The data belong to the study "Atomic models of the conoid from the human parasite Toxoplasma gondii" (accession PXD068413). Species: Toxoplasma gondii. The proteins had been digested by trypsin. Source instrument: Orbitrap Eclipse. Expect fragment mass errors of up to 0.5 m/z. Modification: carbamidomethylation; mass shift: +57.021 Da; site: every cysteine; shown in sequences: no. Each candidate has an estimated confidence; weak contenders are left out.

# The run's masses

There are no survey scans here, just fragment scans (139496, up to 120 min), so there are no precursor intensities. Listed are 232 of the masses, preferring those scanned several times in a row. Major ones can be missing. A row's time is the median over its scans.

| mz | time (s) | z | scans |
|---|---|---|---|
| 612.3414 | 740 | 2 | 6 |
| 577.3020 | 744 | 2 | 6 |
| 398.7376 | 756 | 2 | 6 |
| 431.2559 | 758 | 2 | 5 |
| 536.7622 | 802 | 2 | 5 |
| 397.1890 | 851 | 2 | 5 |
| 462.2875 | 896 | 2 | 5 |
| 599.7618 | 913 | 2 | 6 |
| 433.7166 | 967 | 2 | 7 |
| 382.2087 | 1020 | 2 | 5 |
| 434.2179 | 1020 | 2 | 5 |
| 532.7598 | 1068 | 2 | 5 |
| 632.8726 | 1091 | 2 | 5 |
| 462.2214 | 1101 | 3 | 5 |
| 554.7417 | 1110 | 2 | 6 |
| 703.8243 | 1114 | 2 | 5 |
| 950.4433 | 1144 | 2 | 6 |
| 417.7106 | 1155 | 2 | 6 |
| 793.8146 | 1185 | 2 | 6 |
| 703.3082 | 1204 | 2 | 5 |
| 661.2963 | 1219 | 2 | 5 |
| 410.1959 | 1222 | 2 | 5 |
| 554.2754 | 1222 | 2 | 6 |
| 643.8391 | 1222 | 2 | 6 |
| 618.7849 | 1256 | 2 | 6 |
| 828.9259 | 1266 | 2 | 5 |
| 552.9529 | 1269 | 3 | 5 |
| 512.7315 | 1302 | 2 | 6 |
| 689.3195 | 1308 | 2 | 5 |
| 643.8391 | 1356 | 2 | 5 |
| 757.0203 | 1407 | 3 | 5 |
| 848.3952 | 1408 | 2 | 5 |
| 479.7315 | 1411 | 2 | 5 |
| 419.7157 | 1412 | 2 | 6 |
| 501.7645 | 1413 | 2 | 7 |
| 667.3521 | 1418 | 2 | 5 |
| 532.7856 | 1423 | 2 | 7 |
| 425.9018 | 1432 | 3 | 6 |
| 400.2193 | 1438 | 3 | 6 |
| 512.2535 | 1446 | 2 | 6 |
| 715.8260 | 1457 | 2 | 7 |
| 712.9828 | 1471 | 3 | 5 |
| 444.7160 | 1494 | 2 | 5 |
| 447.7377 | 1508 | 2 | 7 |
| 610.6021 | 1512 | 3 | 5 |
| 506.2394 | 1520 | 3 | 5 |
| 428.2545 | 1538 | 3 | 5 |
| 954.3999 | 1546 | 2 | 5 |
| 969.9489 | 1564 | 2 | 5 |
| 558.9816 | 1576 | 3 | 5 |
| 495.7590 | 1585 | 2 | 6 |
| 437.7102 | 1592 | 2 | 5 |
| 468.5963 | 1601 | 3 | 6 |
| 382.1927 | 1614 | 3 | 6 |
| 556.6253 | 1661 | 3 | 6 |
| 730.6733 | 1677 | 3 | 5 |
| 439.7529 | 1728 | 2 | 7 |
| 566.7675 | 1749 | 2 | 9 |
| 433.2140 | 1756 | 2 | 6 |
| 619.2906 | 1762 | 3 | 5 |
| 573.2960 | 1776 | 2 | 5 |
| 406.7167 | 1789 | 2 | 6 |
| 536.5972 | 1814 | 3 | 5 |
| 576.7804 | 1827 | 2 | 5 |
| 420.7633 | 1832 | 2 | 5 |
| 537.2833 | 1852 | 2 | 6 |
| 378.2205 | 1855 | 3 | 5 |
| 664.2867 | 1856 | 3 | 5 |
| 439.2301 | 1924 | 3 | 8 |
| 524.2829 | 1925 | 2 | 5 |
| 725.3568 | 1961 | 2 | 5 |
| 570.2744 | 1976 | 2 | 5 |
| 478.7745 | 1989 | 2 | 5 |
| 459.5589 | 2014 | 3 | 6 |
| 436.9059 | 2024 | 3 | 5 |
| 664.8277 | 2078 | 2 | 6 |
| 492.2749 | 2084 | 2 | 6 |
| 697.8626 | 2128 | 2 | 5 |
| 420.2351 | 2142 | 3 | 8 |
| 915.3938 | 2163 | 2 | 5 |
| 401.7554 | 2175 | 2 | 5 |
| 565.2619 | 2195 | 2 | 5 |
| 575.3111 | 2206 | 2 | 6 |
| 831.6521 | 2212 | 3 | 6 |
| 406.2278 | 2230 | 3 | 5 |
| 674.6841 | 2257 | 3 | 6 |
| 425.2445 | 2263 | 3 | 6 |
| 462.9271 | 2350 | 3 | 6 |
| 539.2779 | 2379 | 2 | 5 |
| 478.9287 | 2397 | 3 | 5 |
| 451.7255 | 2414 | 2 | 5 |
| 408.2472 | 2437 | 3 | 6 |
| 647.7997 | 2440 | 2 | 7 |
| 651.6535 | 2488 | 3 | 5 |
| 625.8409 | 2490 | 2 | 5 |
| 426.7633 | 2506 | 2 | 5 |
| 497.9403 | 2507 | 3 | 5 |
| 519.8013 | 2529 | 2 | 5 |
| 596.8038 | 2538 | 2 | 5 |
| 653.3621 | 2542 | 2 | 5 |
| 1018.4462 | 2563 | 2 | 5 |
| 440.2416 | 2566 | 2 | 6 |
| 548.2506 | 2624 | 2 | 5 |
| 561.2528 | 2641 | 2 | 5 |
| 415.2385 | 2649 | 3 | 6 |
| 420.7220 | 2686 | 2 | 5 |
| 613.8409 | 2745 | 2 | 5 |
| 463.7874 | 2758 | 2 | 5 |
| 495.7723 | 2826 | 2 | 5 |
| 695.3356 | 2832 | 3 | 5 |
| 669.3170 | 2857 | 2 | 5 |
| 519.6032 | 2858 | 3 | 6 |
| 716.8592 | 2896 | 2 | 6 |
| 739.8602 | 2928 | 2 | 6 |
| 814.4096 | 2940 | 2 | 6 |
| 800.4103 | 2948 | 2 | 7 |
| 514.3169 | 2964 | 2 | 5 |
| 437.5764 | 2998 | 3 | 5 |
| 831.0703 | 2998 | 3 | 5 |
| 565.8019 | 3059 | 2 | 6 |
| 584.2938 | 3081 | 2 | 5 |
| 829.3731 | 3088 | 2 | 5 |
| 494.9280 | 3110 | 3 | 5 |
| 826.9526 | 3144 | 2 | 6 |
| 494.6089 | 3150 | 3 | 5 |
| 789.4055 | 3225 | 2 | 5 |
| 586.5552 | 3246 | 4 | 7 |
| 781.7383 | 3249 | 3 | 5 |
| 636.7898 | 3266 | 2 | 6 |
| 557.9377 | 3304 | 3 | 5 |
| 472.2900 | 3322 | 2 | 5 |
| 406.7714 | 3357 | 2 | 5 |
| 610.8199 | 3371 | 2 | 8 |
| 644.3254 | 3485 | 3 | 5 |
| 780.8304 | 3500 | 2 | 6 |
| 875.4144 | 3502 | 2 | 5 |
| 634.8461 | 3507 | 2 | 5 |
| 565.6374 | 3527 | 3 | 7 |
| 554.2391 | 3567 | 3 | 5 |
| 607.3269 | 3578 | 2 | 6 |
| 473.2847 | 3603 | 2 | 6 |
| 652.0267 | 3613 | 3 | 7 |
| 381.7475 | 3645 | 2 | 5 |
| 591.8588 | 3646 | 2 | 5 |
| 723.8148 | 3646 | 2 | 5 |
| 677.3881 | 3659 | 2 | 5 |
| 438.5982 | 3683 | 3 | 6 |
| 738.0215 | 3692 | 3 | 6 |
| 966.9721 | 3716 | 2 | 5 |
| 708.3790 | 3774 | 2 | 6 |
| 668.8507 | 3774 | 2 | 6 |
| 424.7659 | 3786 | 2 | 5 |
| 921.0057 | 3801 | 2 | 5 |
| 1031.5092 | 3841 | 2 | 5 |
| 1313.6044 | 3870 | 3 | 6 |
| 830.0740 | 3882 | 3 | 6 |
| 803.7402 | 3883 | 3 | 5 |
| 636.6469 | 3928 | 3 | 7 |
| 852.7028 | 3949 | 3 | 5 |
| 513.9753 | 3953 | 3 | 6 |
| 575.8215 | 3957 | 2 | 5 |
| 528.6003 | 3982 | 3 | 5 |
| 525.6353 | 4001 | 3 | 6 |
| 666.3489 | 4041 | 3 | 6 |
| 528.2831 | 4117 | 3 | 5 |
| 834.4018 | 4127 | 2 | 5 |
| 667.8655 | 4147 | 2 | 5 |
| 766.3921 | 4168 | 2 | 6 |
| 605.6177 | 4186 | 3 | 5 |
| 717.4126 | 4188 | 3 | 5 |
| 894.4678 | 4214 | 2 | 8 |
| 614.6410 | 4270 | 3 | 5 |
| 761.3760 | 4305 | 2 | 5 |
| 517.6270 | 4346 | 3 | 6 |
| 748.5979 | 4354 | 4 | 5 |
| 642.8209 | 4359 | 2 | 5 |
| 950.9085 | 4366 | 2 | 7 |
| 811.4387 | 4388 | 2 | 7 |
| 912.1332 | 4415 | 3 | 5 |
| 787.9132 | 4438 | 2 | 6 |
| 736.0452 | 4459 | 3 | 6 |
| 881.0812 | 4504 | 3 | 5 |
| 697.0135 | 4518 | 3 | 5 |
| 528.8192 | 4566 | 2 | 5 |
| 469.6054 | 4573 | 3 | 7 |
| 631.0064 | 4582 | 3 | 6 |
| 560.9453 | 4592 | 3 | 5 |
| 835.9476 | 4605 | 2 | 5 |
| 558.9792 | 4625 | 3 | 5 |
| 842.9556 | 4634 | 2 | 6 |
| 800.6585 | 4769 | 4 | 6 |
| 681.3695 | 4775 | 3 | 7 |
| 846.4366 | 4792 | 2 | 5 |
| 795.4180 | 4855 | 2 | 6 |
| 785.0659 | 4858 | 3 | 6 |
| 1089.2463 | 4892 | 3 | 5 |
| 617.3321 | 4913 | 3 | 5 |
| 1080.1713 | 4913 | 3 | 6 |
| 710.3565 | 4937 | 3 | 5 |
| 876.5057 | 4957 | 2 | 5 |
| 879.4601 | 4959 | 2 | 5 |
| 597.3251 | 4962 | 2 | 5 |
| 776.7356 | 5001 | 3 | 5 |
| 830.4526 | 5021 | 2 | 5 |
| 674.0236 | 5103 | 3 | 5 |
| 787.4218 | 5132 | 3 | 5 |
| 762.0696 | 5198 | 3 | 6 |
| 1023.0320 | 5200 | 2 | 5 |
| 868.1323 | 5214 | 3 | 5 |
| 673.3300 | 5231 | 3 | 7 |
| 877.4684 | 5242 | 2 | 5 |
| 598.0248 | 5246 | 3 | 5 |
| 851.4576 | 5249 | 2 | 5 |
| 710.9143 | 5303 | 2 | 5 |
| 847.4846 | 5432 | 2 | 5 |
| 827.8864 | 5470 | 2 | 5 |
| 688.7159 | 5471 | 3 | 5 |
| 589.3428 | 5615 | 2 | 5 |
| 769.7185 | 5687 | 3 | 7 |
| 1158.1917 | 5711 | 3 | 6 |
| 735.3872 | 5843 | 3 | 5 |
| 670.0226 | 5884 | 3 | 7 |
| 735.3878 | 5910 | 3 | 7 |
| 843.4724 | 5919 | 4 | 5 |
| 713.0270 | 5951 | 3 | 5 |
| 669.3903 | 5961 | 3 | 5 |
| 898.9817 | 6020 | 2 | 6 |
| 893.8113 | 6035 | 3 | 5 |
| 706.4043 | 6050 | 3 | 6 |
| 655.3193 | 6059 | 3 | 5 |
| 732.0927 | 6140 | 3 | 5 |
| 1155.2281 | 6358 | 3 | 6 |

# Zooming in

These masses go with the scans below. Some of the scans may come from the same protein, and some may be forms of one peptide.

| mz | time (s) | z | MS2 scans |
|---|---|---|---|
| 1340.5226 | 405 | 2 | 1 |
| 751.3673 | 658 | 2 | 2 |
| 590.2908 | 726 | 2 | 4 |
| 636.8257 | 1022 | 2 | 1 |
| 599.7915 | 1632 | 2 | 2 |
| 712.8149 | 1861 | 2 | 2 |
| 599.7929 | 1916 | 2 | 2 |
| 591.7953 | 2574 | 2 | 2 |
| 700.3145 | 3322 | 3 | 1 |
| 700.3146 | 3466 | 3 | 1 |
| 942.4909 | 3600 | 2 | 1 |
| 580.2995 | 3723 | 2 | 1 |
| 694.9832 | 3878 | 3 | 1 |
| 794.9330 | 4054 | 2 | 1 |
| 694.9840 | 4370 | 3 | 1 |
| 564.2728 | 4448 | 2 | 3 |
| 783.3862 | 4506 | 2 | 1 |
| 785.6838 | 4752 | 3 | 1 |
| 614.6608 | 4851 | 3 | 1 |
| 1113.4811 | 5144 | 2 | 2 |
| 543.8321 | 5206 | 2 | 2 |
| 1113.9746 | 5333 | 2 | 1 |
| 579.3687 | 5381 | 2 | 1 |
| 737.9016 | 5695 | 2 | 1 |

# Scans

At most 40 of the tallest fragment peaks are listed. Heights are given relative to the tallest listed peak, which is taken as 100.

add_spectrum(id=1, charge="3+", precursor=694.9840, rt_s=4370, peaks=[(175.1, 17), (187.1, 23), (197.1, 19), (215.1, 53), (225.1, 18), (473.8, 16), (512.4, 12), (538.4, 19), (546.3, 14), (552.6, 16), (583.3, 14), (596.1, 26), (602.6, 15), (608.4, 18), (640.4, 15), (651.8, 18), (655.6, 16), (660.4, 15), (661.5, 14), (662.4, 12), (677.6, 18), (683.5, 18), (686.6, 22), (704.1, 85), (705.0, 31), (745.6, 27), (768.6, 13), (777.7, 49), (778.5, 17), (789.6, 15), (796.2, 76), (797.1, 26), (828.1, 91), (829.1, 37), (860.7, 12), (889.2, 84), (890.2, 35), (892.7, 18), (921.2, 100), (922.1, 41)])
What it could be:
* ELGETM(+15.99)SEDELREMLER: 99%
Explained peaks: y1 175.1, b5-H2O 512.4, y8²⁺ 538.4, y13³⁺ 552.6, y9²⁺ 596.1, y10²⁺ or y5-NH3 660.4, y5 or b6 677.6, y11²⁺ or b12²⁺ 704.1, b13²⁺ or y12-H2O²⁺ 768.6, y12²⁺ 777.7, y13²⁺ 828.1, y14²⁺ 892.7, y15²⁺ 921.2

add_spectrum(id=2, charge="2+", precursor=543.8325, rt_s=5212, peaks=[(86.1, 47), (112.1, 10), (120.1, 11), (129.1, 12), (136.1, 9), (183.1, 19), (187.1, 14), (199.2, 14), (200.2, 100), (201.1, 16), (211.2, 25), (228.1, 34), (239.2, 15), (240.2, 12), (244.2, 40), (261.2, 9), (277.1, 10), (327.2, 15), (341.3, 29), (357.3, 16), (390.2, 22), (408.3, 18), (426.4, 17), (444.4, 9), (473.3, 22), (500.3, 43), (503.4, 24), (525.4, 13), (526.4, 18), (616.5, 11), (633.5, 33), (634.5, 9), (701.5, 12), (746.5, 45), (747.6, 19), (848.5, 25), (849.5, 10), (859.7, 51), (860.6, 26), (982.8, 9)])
What it could be:
* NLLIFELPK: 99%
Explained peaks: immonium L/I 86.1, immonium F 120.1, y1-H2O 129.1, a2 200.2, b2-NH3 211.2, b2 228.1, y2 244.2, b3 341.3, y3 357.3, a4 426.4, y5 633.5, y5 M+1 634.5, y6 746.5, y6 M+1 747.6, y7 859.7, y7 M+1 860.6

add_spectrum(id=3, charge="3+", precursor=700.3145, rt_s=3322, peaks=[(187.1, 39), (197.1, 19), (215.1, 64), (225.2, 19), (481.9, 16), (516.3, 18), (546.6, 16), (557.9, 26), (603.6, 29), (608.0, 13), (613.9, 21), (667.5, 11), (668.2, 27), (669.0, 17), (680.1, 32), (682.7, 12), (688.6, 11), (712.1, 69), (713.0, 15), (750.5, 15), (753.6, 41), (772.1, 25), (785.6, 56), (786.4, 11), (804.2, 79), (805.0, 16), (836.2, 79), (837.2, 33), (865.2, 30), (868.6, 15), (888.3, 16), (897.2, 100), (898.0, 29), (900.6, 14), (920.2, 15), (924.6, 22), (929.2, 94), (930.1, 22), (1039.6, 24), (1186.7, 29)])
Relative to scan 1, the neutral mass is about 15.99 Da heavier. Moved by the same mass, divided by the ion's charge: that scan's y8²⁺ to 546.6, y12²⁺ to 785.6, y13²⁺ to 836.2, y13³⁺ to 557.9, y14²⁺ to 900.6.
What it could be:
* ELGETM(+15.99)SEDELREM(+15.99)LER: 99%
Explained peaks: a2 215.1, b2-H2O 225.2, y7²⁺ 481.9, y8²⁺ 546.6, y13³⁺ 557.9, y9²⁺ 603.6, y10²⁺ 668.2, y11²⁺ 712.1, y12²⁺ 785.6, y13²⁺ 836.2, y14²⁺ 900.6, y15²⁺ 929.2

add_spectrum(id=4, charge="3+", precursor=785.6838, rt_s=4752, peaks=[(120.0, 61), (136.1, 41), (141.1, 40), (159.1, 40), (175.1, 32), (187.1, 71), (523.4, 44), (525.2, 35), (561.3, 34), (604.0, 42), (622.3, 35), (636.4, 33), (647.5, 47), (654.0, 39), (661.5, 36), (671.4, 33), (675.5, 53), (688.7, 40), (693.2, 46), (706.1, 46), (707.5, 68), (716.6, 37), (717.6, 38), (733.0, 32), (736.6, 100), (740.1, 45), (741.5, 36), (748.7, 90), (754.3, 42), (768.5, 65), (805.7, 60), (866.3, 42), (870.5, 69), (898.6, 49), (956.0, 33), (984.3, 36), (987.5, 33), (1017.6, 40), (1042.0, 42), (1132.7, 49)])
What it could be:
* ADSN(+0.98)GDGEISFEDFYAIM(+15.99)TKK: 90%
Explained peaks: immonium F 120.0, immonium Y 136.1, a2 159.1, b2 187.1, y4 523.4, b6 561.3, y5 636.4, y6 707.5, y12²⁺ 748.7, y7 870.5, y17²⁺ 984.3, y8 1017.6, y18²⁺ 1042.0, y9 1132.7

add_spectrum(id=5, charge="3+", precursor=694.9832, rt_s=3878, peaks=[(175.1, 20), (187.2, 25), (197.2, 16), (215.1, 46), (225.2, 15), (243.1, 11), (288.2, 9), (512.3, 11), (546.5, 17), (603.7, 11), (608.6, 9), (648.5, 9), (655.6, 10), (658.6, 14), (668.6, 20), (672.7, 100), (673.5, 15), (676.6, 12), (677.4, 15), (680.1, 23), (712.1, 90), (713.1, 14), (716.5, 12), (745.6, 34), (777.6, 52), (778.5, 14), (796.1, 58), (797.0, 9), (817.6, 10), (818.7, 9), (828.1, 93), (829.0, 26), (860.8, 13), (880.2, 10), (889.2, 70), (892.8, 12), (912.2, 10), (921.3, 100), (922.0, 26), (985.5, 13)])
Same precursor as scan 1, but 8 min earlier. A modification may sit on another residue here, which would move the fragments between the two sites. Shared peaks include scan 1's y1, y12²⁺, y13²⁺, y14²⁺ and y15²⁺.
What it could be:
* ELGETMSEDELREM(+15.99)LER: 99%
Explained peaks: y1 175.1, a2 215.1, b2-H2O 225.2, b2 243.1, b5-H2O 512.3, y8²⁺ 546.5, y9²⁺ 603.7, y10²⁺ 668.6, y11²⁺ 712.1, y12²⁺ 777.6, y13²⁺ 828.1, y14²⁺ 892.8, y15²⁺ 921.3

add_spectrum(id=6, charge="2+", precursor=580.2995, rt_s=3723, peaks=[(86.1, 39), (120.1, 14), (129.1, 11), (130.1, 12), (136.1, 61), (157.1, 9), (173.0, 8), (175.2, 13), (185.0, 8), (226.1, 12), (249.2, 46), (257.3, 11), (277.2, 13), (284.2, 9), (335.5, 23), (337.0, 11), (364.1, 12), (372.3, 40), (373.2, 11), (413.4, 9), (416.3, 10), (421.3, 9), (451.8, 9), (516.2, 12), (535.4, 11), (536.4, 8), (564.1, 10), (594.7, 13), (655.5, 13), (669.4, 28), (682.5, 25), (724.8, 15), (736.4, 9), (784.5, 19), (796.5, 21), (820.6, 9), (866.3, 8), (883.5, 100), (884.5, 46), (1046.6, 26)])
What it could be:
* LYSNFNFVR: 99%
Explained peaks: immonium F 120.1, immonium Y 136.1, y1-H2O 157.1, y1 175.2, a2 249.2, y2-NH3 257.3, b2 277.2, b3 364.1, y3 421.3, y4 535.4, y5 682.5, y6 796.5, y7 883.5, y7 M+1 884.5, y8 1046.6

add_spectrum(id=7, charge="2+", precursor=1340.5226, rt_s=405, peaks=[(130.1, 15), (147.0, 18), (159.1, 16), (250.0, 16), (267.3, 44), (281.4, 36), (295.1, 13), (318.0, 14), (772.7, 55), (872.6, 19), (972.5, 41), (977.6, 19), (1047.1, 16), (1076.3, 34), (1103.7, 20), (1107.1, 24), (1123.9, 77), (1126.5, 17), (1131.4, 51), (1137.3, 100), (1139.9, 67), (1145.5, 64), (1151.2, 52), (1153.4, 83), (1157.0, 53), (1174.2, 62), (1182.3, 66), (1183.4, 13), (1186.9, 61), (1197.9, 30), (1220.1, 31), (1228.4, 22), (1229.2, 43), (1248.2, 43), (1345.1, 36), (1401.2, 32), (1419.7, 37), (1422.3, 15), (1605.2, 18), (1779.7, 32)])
What it could be: no reliable match

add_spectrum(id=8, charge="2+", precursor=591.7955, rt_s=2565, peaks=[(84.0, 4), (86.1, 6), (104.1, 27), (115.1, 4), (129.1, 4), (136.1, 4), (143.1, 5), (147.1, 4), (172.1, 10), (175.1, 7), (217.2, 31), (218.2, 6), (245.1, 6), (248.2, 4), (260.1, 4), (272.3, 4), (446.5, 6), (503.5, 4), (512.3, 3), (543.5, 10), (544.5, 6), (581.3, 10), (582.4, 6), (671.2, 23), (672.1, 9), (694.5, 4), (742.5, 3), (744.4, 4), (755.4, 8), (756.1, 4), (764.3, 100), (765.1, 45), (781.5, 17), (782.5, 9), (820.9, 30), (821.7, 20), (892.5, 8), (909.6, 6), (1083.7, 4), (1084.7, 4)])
What it could be:
* AAMQSLGFETK: 99%
Explained peaks: immonium L/I 86.1, immonium M 104.1, a2 115.1, y1-H2O 129.1, b2 143.1, y1 147.1, y2 248.2, y5 581.3, y6 694.5, y7-NH3 764.3, y7-NH3 M+1 765.1, y7 781.5, y7 M+1 782.5, y8-NH3 892.5, y8 909.6

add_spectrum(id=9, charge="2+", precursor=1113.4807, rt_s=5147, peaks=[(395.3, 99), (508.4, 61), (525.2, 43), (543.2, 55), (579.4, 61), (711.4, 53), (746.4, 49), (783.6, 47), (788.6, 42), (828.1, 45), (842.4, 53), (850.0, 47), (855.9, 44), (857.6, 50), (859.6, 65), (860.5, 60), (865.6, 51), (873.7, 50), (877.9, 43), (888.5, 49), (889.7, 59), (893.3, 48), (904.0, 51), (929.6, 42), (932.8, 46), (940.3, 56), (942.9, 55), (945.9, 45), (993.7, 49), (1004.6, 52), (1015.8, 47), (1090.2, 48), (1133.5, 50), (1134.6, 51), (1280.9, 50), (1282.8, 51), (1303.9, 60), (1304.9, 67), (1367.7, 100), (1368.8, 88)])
What it could be:
* ADSNGDGEISFEDFYAIM(+15.99)TK: 90%
Explained peaks: y3 395.3, y4 508.4, b6-NH3 543.2, y5 579.4, b8 746.4, b9-NH3 842.4, y7 889.7, y8 1004.6, y9 1133.5, y11 1367.7, y11 M+1 1368.8

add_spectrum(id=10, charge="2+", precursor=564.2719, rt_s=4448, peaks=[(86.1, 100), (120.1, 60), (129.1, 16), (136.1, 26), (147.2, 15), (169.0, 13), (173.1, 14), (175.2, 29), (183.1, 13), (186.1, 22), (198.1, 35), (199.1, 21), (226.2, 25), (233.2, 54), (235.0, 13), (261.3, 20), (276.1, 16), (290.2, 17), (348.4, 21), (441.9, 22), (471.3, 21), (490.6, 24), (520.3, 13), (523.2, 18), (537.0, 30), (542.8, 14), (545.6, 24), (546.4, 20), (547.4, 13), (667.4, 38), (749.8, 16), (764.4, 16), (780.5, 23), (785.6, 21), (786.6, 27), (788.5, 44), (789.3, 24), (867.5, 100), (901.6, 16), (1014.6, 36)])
What it could be:
* IFSLFDDDR: 99%
Explained peaks: immonium F 120.1, y1 175.2, a2 233.2, b2 261.3, y2 290.2, b3 348.4, y4 520.3, y5 667.4, y6 780.5, y7 867.5, y8 1014.6

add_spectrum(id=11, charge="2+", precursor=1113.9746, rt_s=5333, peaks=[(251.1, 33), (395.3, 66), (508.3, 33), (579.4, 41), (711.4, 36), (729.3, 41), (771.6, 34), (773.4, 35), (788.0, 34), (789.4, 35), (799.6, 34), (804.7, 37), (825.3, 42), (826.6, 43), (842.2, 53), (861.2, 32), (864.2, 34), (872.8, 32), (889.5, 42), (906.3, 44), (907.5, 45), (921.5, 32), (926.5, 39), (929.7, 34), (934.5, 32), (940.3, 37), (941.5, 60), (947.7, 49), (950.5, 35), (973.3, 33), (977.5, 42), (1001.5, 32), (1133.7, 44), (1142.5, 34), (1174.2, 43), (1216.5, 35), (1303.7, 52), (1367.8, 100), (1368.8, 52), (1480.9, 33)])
Relative to scan 9, this peptide measures about 0.99 Da heavier. Shared peaks include scan 9's y3, y4, y5, y7, y9 and y11.
What it could be:
* ADSN(+0.98)GDGEISFEDFYAIM(+15.99)TK: 80%
Explained peaks: y3 395.3, y4 508.3, y5 579.4, b8-H2O 729.3, y7 889.5, y17²⁺ 977.5, y9 1133.7, y11 1367.8, y11 M+1 1368.8, y12 1480.9

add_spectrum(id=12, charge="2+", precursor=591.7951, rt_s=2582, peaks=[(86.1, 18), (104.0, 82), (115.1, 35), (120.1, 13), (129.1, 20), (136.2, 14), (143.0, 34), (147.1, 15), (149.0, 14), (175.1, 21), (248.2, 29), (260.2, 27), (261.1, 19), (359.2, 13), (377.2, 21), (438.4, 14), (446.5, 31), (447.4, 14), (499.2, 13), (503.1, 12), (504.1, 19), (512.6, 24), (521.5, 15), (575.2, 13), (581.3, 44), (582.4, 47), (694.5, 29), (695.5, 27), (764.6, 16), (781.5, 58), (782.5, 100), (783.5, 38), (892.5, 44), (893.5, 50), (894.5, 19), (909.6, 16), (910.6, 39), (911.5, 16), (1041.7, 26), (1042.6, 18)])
Same precursor as scan 8 and at about the same time. Shared peaks include scan 8's b2, y1, y2, y5, y6, y7 and y8.
What it could be:
* AAMQSLGFETK: 99%
Explained peaks: immonium L/I 86.1, immonium M 104.0, a2 115.1, immonium F 120.1, y1-H2O 129.1, b2 143.0, y1 147.1, y2 248.2, y3-H2O 359.2, y3 377.2, y5 581.3, precursor-H2O²⁺ 582.4, y6 694.5, y7 781.5, y8 909.6

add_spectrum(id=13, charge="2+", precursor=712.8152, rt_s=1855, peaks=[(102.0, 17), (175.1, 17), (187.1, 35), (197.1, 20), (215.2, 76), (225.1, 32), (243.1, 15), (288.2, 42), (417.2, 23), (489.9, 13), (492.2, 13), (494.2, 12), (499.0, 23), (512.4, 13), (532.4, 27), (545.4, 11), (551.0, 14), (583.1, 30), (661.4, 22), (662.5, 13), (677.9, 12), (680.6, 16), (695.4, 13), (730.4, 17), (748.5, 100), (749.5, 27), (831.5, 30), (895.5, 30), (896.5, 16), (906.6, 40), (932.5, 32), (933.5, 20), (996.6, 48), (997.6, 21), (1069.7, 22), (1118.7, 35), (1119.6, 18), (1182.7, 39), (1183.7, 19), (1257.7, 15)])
Against scan 5, this peptide measures about 658.31 Da lighter. Recurring here: scan 5's b2 and y1. Shifted by that mass, divided by the ion's charge: that scan's y13²⁺ to 499.0 (y8²⁺ here).
What it could be:
* ELGETM(+15.99)SEDELR: 99%
Explained peaks: a1 102.0, y1 175.1, a2 215.2, b2-H2O 225.1, b2 243.1, y2 288.2, y3 417.2, y8-H2O²⁺ 489.9, y8²⁺ 499.0, b5-H2O 512.4, y4 532.4, y10-H2O²⁺ 583.1, y5 661.4, y6-H2O 730.4, y6 748.5, y6 M+1 749.5, y7 895.5, y7 M+1 896.5, y8 996.6, y8 M+1 997.6, y10 1182.7, y10 M+1 1183.7

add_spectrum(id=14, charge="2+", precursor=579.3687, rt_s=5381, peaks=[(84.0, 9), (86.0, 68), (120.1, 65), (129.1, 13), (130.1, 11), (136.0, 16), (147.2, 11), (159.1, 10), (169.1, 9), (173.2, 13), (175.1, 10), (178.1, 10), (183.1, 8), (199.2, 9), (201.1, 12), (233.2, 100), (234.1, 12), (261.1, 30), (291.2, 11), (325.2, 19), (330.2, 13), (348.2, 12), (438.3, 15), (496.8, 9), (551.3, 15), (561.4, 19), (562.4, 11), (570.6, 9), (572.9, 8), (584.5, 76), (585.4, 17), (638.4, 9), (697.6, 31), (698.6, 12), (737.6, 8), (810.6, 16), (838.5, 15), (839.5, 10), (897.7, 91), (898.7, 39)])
What it could be:
* FISIIPNLIK: 99%
Explained peaks: immonium L/I 86.0, y1-H2O 129.1, y1 147.2, a2 233.2, b2 261.1, b3-H2O 330.2, b3 348.2, precursor-H2O²⁺ 570.6, y5 584.5, y5 M+1 585.4, y6 697.6, y6 M+1 698.6, y7 810.6, y8 897.7

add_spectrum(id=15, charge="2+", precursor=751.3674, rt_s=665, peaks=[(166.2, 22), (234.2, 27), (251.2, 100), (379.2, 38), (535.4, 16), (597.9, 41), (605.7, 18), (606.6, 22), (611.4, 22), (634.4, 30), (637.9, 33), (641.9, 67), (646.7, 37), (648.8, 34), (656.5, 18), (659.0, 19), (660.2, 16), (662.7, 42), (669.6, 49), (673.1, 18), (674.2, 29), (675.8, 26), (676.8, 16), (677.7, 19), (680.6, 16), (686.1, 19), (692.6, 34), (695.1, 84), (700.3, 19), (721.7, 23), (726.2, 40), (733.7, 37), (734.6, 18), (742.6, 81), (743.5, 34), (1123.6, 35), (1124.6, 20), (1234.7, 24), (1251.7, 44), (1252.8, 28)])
What it could be:
* LHQTSNNTASATEK: 90%
Explained peaks: b2-NH3 234.2, b2 251.2, b3 379.2, y5 535.4, y6 606.6, y13-H2O²⁺ 686.1, y13²⁺ 695.1, precursor-H2O²⁺ 742.6, y11 1123.6, y11 M+1 1124.6, y12-NH3 1234.7, y12 1251.7, y12 M+1 1252.8

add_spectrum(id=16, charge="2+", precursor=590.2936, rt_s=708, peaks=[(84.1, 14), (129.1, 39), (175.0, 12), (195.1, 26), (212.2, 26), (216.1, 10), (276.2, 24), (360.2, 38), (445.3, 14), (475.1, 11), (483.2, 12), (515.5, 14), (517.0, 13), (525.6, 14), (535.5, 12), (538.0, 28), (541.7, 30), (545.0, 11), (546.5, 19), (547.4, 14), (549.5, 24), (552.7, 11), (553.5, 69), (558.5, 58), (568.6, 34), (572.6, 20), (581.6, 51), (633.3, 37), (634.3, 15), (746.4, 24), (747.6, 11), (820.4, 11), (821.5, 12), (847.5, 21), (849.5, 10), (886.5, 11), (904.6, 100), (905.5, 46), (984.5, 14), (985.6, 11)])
What it could be:
* M(+15.99)KGTLSADQGR: 99%
Explained peaks: y1 175.0, b2 276.2, y3 360.2, y10²⁺ 517.0, precursor-H2O²⁺ 581.6, y6 633.3, y7 746.4, y7 M+1 747.6, b8 820.4, y8 847.5, y9-H2O 886.5, y9 904.6, y9 M+1 905.5

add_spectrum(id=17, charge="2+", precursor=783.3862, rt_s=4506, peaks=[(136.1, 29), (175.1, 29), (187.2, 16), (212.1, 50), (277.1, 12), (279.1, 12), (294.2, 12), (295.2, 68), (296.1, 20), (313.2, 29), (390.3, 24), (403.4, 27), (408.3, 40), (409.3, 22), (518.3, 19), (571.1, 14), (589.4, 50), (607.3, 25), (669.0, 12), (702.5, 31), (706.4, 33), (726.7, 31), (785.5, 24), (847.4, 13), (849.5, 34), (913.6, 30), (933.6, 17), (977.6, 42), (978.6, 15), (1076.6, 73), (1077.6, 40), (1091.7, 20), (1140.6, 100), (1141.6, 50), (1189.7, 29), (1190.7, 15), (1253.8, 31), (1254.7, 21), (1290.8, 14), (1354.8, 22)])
What it could be:
* NPTIYQM(+15.99)IADLDR: 99%
Explained peaks: immonium Y 136.1, y1 175.1, b2 212.1, b3-H2O 295.2, b3 313.2, y3 403.4, b4-H2O 408.3, y4 518.3, y9²⁺ 571.1, y5 or b5 589.4, y11-H2O²⁺ 669.0, y6 702.5, y12²⁺ 726.7, b7-NH3 847.4, y7 849.5, y8 977.6, y8 M+1 978.6, y9 1140.6, y9 M+1 1141.6, y10 1253.8, y10 M+1 1254.7, y11 1354.8

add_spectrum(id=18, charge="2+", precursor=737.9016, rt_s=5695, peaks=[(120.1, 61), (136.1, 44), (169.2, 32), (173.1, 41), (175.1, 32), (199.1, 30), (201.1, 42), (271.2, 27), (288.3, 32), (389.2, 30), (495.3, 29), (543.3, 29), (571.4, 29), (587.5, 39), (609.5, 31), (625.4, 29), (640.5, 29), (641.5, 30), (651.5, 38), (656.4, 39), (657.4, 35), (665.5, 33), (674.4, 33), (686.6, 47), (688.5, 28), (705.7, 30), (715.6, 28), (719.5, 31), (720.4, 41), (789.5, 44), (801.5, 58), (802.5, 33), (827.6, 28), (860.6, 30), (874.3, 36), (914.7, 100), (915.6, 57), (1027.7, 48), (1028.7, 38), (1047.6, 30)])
What it could be:
* ATM(+15.99)QLLDVLDALR: 99%
Explained peaks: b2 173.1, y1 175.1, y2-NH3 271.2, y2 288.3, b5-H2O 543.3, y5 587.5, b6-H2O 656.4, b6 674.4, y6 686.6, b7 789.5, y7 801.5, y7 M+1 802.5, y8 914.7, y8 M+1 915.6, y9 1027.7, y9 M+1 1028.7

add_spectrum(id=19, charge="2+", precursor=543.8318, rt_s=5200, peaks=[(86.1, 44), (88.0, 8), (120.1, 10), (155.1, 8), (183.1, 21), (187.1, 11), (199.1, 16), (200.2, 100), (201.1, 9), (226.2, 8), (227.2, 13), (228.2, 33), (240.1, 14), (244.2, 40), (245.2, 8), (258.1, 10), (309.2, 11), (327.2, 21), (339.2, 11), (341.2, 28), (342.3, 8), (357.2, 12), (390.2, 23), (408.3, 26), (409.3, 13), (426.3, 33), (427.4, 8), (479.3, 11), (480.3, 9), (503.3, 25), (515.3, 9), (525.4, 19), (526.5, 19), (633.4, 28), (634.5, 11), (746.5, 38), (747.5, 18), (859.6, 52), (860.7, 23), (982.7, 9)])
Same precursor as scan 2 and at about the same time. Shared peaks include that scan's b2, b3, y2, y3, y5, y6 and y7.
What it could be:
* NLLIFELPK: 99%
Explained peaks: immonium L/I 86.1, immonium F 120.1, a2 200.2, y2-H2O 226.2, y2-NH3 227.2, b2 228.2, y2 244.2, y3-H2O 339.2, b3 341.2, y3 357.2, y5 633.4, y5 M+1 634.5, y6 746.5, y6 M+1 747.5, y7 859.6, y7 M+1 860.7

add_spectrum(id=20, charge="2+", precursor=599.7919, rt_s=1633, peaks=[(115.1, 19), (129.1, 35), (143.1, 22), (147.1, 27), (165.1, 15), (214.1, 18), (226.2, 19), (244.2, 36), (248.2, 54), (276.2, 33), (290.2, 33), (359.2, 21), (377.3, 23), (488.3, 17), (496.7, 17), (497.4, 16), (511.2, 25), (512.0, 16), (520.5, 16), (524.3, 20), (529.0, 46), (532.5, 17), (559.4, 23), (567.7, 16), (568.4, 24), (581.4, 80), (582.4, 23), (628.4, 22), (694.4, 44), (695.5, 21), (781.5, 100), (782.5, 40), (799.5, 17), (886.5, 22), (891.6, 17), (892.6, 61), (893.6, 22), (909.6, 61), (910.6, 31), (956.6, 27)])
Relative to scan 8, the neutral mass is about 15.99 Da heavier. The peaks in common include scan 8's b2, y1, y2, y5, y6, y7 and y8.
What it could be:
* AAM(+15.99)QSLGFETK: 99%
Explained peaks: a2 115.1, y1-H2O 129.1, b2 143.1, y1 147.1, y2 248.2, b3 290.2, y3-H2O 359.2, y3 377.3, b5-NH3 488.3, y4 524.3, y9²⁺ 529.0, y5 581.4, y5 M+1 582.4, y6 694.4, y6 M+1 695.5, y7 781.5, y7 M+1 782.5, y8 909.6, y8 M+1 910.6

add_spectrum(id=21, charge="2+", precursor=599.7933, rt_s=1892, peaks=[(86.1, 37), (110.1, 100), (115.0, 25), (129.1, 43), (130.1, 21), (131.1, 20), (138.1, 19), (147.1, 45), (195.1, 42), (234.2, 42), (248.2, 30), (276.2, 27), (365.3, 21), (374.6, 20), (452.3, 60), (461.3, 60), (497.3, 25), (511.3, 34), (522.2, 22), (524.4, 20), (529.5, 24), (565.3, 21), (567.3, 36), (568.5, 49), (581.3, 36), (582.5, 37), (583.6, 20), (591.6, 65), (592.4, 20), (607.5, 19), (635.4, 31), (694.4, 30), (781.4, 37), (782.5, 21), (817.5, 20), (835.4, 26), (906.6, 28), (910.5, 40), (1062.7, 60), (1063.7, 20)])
Same precursor as scan 20, but 4 min later. Shared peaks include scan 20's y1, y2, y4, y5, y6 and y7.
What it could be:
* AAM(+15.99)QSLGFETK: 99%
Explained peaks: immonium L/I 86.1, a2 115.0, y1-H2O 129.1, y1 147.1, y2 248.2, y4 524.4, y5 581.3, y6 694.4, y7 781.4, y7 M+1 782.5

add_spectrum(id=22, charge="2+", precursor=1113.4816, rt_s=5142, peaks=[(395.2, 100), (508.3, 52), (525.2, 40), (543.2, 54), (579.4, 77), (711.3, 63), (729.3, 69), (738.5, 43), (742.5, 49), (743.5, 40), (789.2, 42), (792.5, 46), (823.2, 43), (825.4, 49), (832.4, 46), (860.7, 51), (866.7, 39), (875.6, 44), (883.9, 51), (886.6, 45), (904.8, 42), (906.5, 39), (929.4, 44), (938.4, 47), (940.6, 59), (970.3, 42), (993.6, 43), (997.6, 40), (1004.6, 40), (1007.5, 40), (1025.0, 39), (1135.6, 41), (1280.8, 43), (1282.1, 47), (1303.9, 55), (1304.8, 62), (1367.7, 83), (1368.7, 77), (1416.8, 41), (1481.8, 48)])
Same precursor as scan 9 and at about the same time. Shared peaks include scan 9's y3, y4, y5, y8 and y11.
What it could be:
* ADSNGDGEISFEDFYAIM(+15.99)TK: 90%
Explained peaks: y3 395.2, y4 508.3, b6-NH3 543.2, y5 579.4, y6 742.5, y8 1004.6, y10 1280.8, y11 1367.7, y11 M+1 1368.7

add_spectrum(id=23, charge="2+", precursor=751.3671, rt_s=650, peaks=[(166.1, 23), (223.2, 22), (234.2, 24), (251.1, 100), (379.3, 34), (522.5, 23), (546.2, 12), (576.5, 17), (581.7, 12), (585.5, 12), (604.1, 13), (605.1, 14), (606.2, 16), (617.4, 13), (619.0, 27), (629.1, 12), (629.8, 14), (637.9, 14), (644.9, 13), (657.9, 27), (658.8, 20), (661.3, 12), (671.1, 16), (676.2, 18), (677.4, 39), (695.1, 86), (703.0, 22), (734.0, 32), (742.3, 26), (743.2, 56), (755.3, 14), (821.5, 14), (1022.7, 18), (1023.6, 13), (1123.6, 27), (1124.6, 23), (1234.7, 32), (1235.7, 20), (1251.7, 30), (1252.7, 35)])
Same precursor as scan 15 and at about the same time. Shared peaks include scan 15's b2, b3, y6, y11, y12 and y13²⁺.
What it could be:
* LHQTSNNTASATEK: 90%
Explained peaks: a2 223.2, b2 251.1, b3 379.3, y6 606.2, y13²⁺ 695.1, precursor-H2O²⁺ 742.3, y8 821.5, y10 1022.7, y10 M+1 1023.6, y11 1123.6, y11 M+1 1124.6, y12-NH3 1234.7, y12-NH3 M+1 1235.7, y12 1251.7

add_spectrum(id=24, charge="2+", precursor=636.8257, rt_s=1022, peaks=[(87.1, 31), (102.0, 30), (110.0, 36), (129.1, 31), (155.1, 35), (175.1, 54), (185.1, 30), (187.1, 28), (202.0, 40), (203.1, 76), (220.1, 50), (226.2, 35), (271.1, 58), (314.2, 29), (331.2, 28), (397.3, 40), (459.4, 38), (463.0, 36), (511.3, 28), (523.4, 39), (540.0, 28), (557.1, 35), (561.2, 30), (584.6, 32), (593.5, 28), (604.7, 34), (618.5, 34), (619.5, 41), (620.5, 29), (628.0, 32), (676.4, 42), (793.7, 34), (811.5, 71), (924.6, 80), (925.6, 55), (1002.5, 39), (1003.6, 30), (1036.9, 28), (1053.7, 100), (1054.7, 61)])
What it could be:
* KAAPPGSTTLENS: 90%
Explained peaks: y2 220.1, b3 271.1, y3-H2O 331.2, b10²⁺ 463.0, precursor-H2O²⁺ 628.0, b9 811.5, b10 924.6, b10 M+1 925.6, y10 1002.5, y10 M+1 1003.6, b11 1053.7, b11 M+1 1054.7

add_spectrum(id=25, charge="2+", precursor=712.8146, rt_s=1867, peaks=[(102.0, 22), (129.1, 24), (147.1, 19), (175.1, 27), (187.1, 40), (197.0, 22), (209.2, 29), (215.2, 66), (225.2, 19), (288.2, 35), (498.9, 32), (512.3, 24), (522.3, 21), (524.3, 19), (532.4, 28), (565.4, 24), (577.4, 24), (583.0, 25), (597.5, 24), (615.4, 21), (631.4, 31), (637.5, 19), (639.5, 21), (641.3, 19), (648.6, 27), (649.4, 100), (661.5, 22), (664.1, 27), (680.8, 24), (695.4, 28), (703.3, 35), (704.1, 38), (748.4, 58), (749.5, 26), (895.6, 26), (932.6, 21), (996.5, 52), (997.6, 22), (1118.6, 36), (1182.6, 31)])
The same precursor as scan 13 and at about the same time. The peaks in common include that scan's y2, y4, y5, y6, y7, y8, y8²⁺ and y10.
What it could be:
* ELGETM(+15.99)SEDELR: 99%
Explained peaks: a1 102.0, y1 175.1, a2 215.2, b2-H2O 225.2, y2 288.2, y8²⁺ 498.9, b5-H2O 512.3, y4 532.4, y10-H2O²⁺ 583.0, y11-H2O²⁺ 639.5, y11²⁺ 648.6, y5 661.5, precursor-H2O²⁺ 704.1, y6 748.4, y6 M+1 749.5, y7 895.6, y8 996.5, y8 M+1 997.6, y10 1182.6

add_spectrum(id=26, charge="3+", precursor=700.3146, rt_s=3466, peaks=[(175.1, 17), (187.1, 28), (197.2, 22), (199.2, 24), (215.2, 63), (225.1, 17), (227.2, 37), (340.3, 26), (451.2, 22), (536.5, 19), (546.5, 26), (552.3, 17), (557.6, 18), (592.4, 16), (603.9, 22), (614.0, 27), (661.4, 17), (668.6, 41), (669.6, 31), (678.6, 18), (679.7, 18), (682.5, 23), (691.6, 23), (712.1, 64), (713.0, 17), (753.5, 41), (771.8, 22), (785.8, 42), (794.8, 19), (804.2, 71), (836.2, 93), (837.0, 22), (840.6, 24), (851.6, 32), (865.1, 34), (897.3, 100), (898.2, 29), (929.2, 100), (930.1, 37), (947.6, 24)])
The same precursor as scan 3, but 2 min later. Shared peaks include scan 3's y8²⁺, y9²⁺, y10²⁺, y11²⁺, y12²⁺, y13²⁺, y13³⁺ and y15²⁺.
What it could be:
* ELGETM(+15.99)SEDELREM(+15.99)LER: 99%
Explained peaks: y1 175.1, a2 215.2, b2-H2O 225.1, y8²⁺ 546.5, y13³⁺ 557.6, y9²⁺ 603.9, y10²⁺ 668.6, y11²⁺ 712.1, y12²⁺ 785.8, y13²⁺ 836.2, y15²⁺ 929.2

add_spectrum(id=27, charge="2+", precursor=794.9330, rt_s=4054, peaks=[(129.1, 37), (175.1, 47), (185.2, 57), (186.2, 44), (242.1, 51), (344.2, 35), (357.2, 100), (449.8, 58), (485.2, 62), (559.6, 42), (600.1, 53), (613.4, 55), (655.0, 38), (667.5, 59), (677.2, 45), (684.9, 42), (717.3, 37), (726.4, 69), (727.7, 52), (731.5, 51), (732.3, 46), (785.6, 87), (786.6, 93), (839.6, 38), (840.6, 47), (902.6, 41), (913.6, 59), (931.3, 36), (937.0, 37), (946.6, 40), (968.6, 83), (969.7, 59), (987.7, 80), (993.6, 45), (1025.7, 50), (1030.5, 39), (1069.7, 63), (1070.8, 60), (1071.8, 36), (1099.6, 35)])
What it could be:
* TTGPYTEILQQPLK: 99%
Explained peaks: y1-H2O 129.1, a2 175.1, b2-H2O 185.2, b3-H2O or y2-H2O 242.1, y3 or b4 357.2, y4 485.2, y5 613.4, y6 726.4, precursor-H2O²⁺ 785.6, y7 839.6, y8 968.6, y8 M+1 969.7, y9 1069.7

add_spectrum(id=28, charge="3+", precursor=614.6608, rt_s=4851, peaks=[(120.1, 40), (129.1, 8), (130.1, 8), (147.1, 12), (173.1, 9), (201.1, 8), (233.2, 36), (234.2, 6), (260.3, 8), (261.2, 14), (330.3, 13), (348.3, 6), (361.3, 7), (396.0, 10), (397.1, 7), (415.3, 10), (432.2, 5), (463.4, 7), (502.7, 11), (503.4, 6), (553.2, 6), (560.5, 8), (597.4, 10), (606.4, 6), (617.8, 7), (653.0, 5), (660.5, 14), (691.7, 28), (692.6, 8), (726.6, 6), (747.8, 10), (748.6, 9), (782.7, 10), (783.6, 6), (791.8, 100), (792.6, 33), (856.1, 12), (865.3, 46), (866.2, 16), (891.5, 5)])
What it could be:
* IFSLFDDDRTGTITLK: 99%
Explained peaks: immonium F 120.1, y1-H2O 129.1, y1 147.1, a2 233.2, y2 260.3, b2 261.2, b3-H2O 330.3, b3 348.3, y3 361.3, y9²⁺ 502.7, y10²⁺ 560.5, y11²⁺ 617.8, y12²⁺ 691.7, y13²⁺ 747.8, y14²⁺ or b14²⁺ 791.8, y15-H2O²⁺ 856.1, y15²⁺ 865.3

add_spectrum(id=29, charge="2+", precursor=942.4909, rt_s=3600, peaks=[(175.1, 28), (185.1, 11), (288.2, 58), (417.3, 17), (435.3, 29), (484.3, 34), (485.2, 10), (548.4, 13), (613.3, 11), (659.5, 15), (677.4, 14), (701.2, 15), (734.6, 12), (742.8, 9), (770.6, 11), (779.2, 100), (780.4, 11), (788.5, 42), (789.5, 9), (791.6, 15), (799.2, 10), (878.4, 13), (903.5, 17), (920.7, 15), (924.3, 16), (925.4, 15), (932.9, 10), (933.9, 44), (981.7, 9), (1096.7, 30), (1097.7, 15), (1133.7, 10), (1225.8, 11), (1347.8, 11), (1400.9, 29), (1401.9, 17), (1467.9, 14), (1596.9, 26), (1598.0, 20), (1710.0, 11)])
What it could be:
* LVDRPGLTEDEIEEIR: 99%
Explained peaks: y1 175.1, a2 185.1, y2 288.2, y3 417.3, b4 484.3, b4 M+1 485.2, y5 659.5, y12²⁺ 701.2, b7-NH3 or b13²⁺ 734.6, y13²⁺ 779.2, y6 788.5, y6 M+1 789.5, b14²⁺ 799.2, y7 903.5, precursor-H2O²⁺ 933.9, b9 981.7, b10 1096.7, b10 M+1 1097.7, y9 1133.7, b11 1225.8, y12 1400.9, y12 M+1 1401.9, b13 1467.9, b14 1596.9, b14 M+1 1598.0, b15 1710.0

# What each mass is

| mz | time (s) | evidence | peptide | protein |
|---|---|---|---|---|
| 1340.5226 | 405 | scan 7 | unknown | - |
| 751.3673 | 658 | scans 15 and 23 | LHQTSNNTASATEK | Uncharacterized protein (A0A125YM25) |
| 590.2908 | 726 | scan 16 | M(+15.99)KGTLSADQGR | Uncharacterized protein (A0A125YM25) |
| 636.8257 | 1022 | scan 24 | KAAPPGSTTLENS | Transmembrane protein (A0A125YN49) |
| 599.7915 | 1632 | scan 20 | AAM(+15.99)QSLGFETK | CEN2 |
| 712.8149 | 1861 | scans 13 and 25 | ELGETM(+15.99)SEDELR | CEN2 |
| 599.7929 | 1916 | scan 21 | AAM(+15.99)QSLGFETK | CEN2 |
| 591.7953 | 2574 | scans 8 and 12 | AAMQSLGFETK | CEN2 |
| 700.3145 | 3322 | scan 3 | ELGETM(+15.99)SEDELREM(+15.99)LER | CEN2 |
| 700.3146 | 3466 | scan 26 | ELGETM(+15.99)SEDELREM(+15.99)LER | CEN2 |
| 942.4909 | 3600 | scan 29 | LVDRPGLTEDEIEEIR | CEN2 |
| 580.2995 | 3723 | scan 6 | LYSNFNFVR | Transmembrane protein (A0A125YN49) |
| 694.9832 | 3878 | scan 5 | ELGETMSEDELREM(+15.99)LER | CEN2 |
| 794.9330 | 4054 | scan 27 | TTGPYTEILQQPLK | rpoB |
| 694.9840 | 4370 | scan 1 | ELGETM(+15.99)SEDELREMLER | CEN2 |
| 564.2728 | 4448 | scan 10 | IFSLFDDDR | CEN2 |
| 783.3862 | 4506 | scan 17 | NPTIYQM(+15.99)IADLDR | CEN2 |
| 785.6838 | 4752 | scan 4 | ADSN(+0.98)GDGEISFEDFYAIM(+15.99)TKK | CEN2 |
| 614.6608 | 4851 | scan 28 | IFSLFDDDRTGTITLK | CEN2 |
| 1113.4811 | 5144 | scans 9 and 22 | ADSNGDGEISFEDFYAIM(+15.99)TK | CEN2 |
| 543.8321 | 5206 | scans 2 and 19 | NLLIFELPK | rpoB |
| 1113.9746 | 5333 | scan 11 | ADSN(+0.98)GDGEISFEDFYAIM(+15.99)TK (uncertain) | CEN2, if the peptide is right |
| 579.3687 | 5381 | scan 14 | FISIIPNLIK | rpoB |
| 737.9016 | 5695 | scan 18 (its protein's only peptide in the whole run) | ATM(+15.99)QLLDVLDALR | Uncharacterized protein (S8GAC8) (rests on one peptide) |

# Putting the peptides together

- Scans 1, 3, 4, 5, 8, 9, 10, 12, 13, 17, 20, 21, 22, 25, 26, 28 and 29: 9 peptides of Centrin-2 (CEN2, A0A125YZN2). These scans cover residues 17-32, 53-76, 107-122 and 130-167 of its 170 residues. Scan 11 may belong here too.
- Scans 2, 14, 19 and 27: 3 peptides of DNA-directed RNA polymerase subunit beta (rpoB, Q9MTD3). These scans cover residues 99-107, 318-327 and 940-953 of its 1051 residues.
- Scans 6 and 24: 2 peptides of Transmembrane protein (TGME49_312470, A0A125YN49). These scans cover residues 111-119 and 139-151 of its 151 residues.
- Scans 15, 16 and 23: 2 peptides of Uncharacterized protein (TGME49_232030, A0A125YM25). These scans cover residues 84-97 and 141-151 of its 208 residues.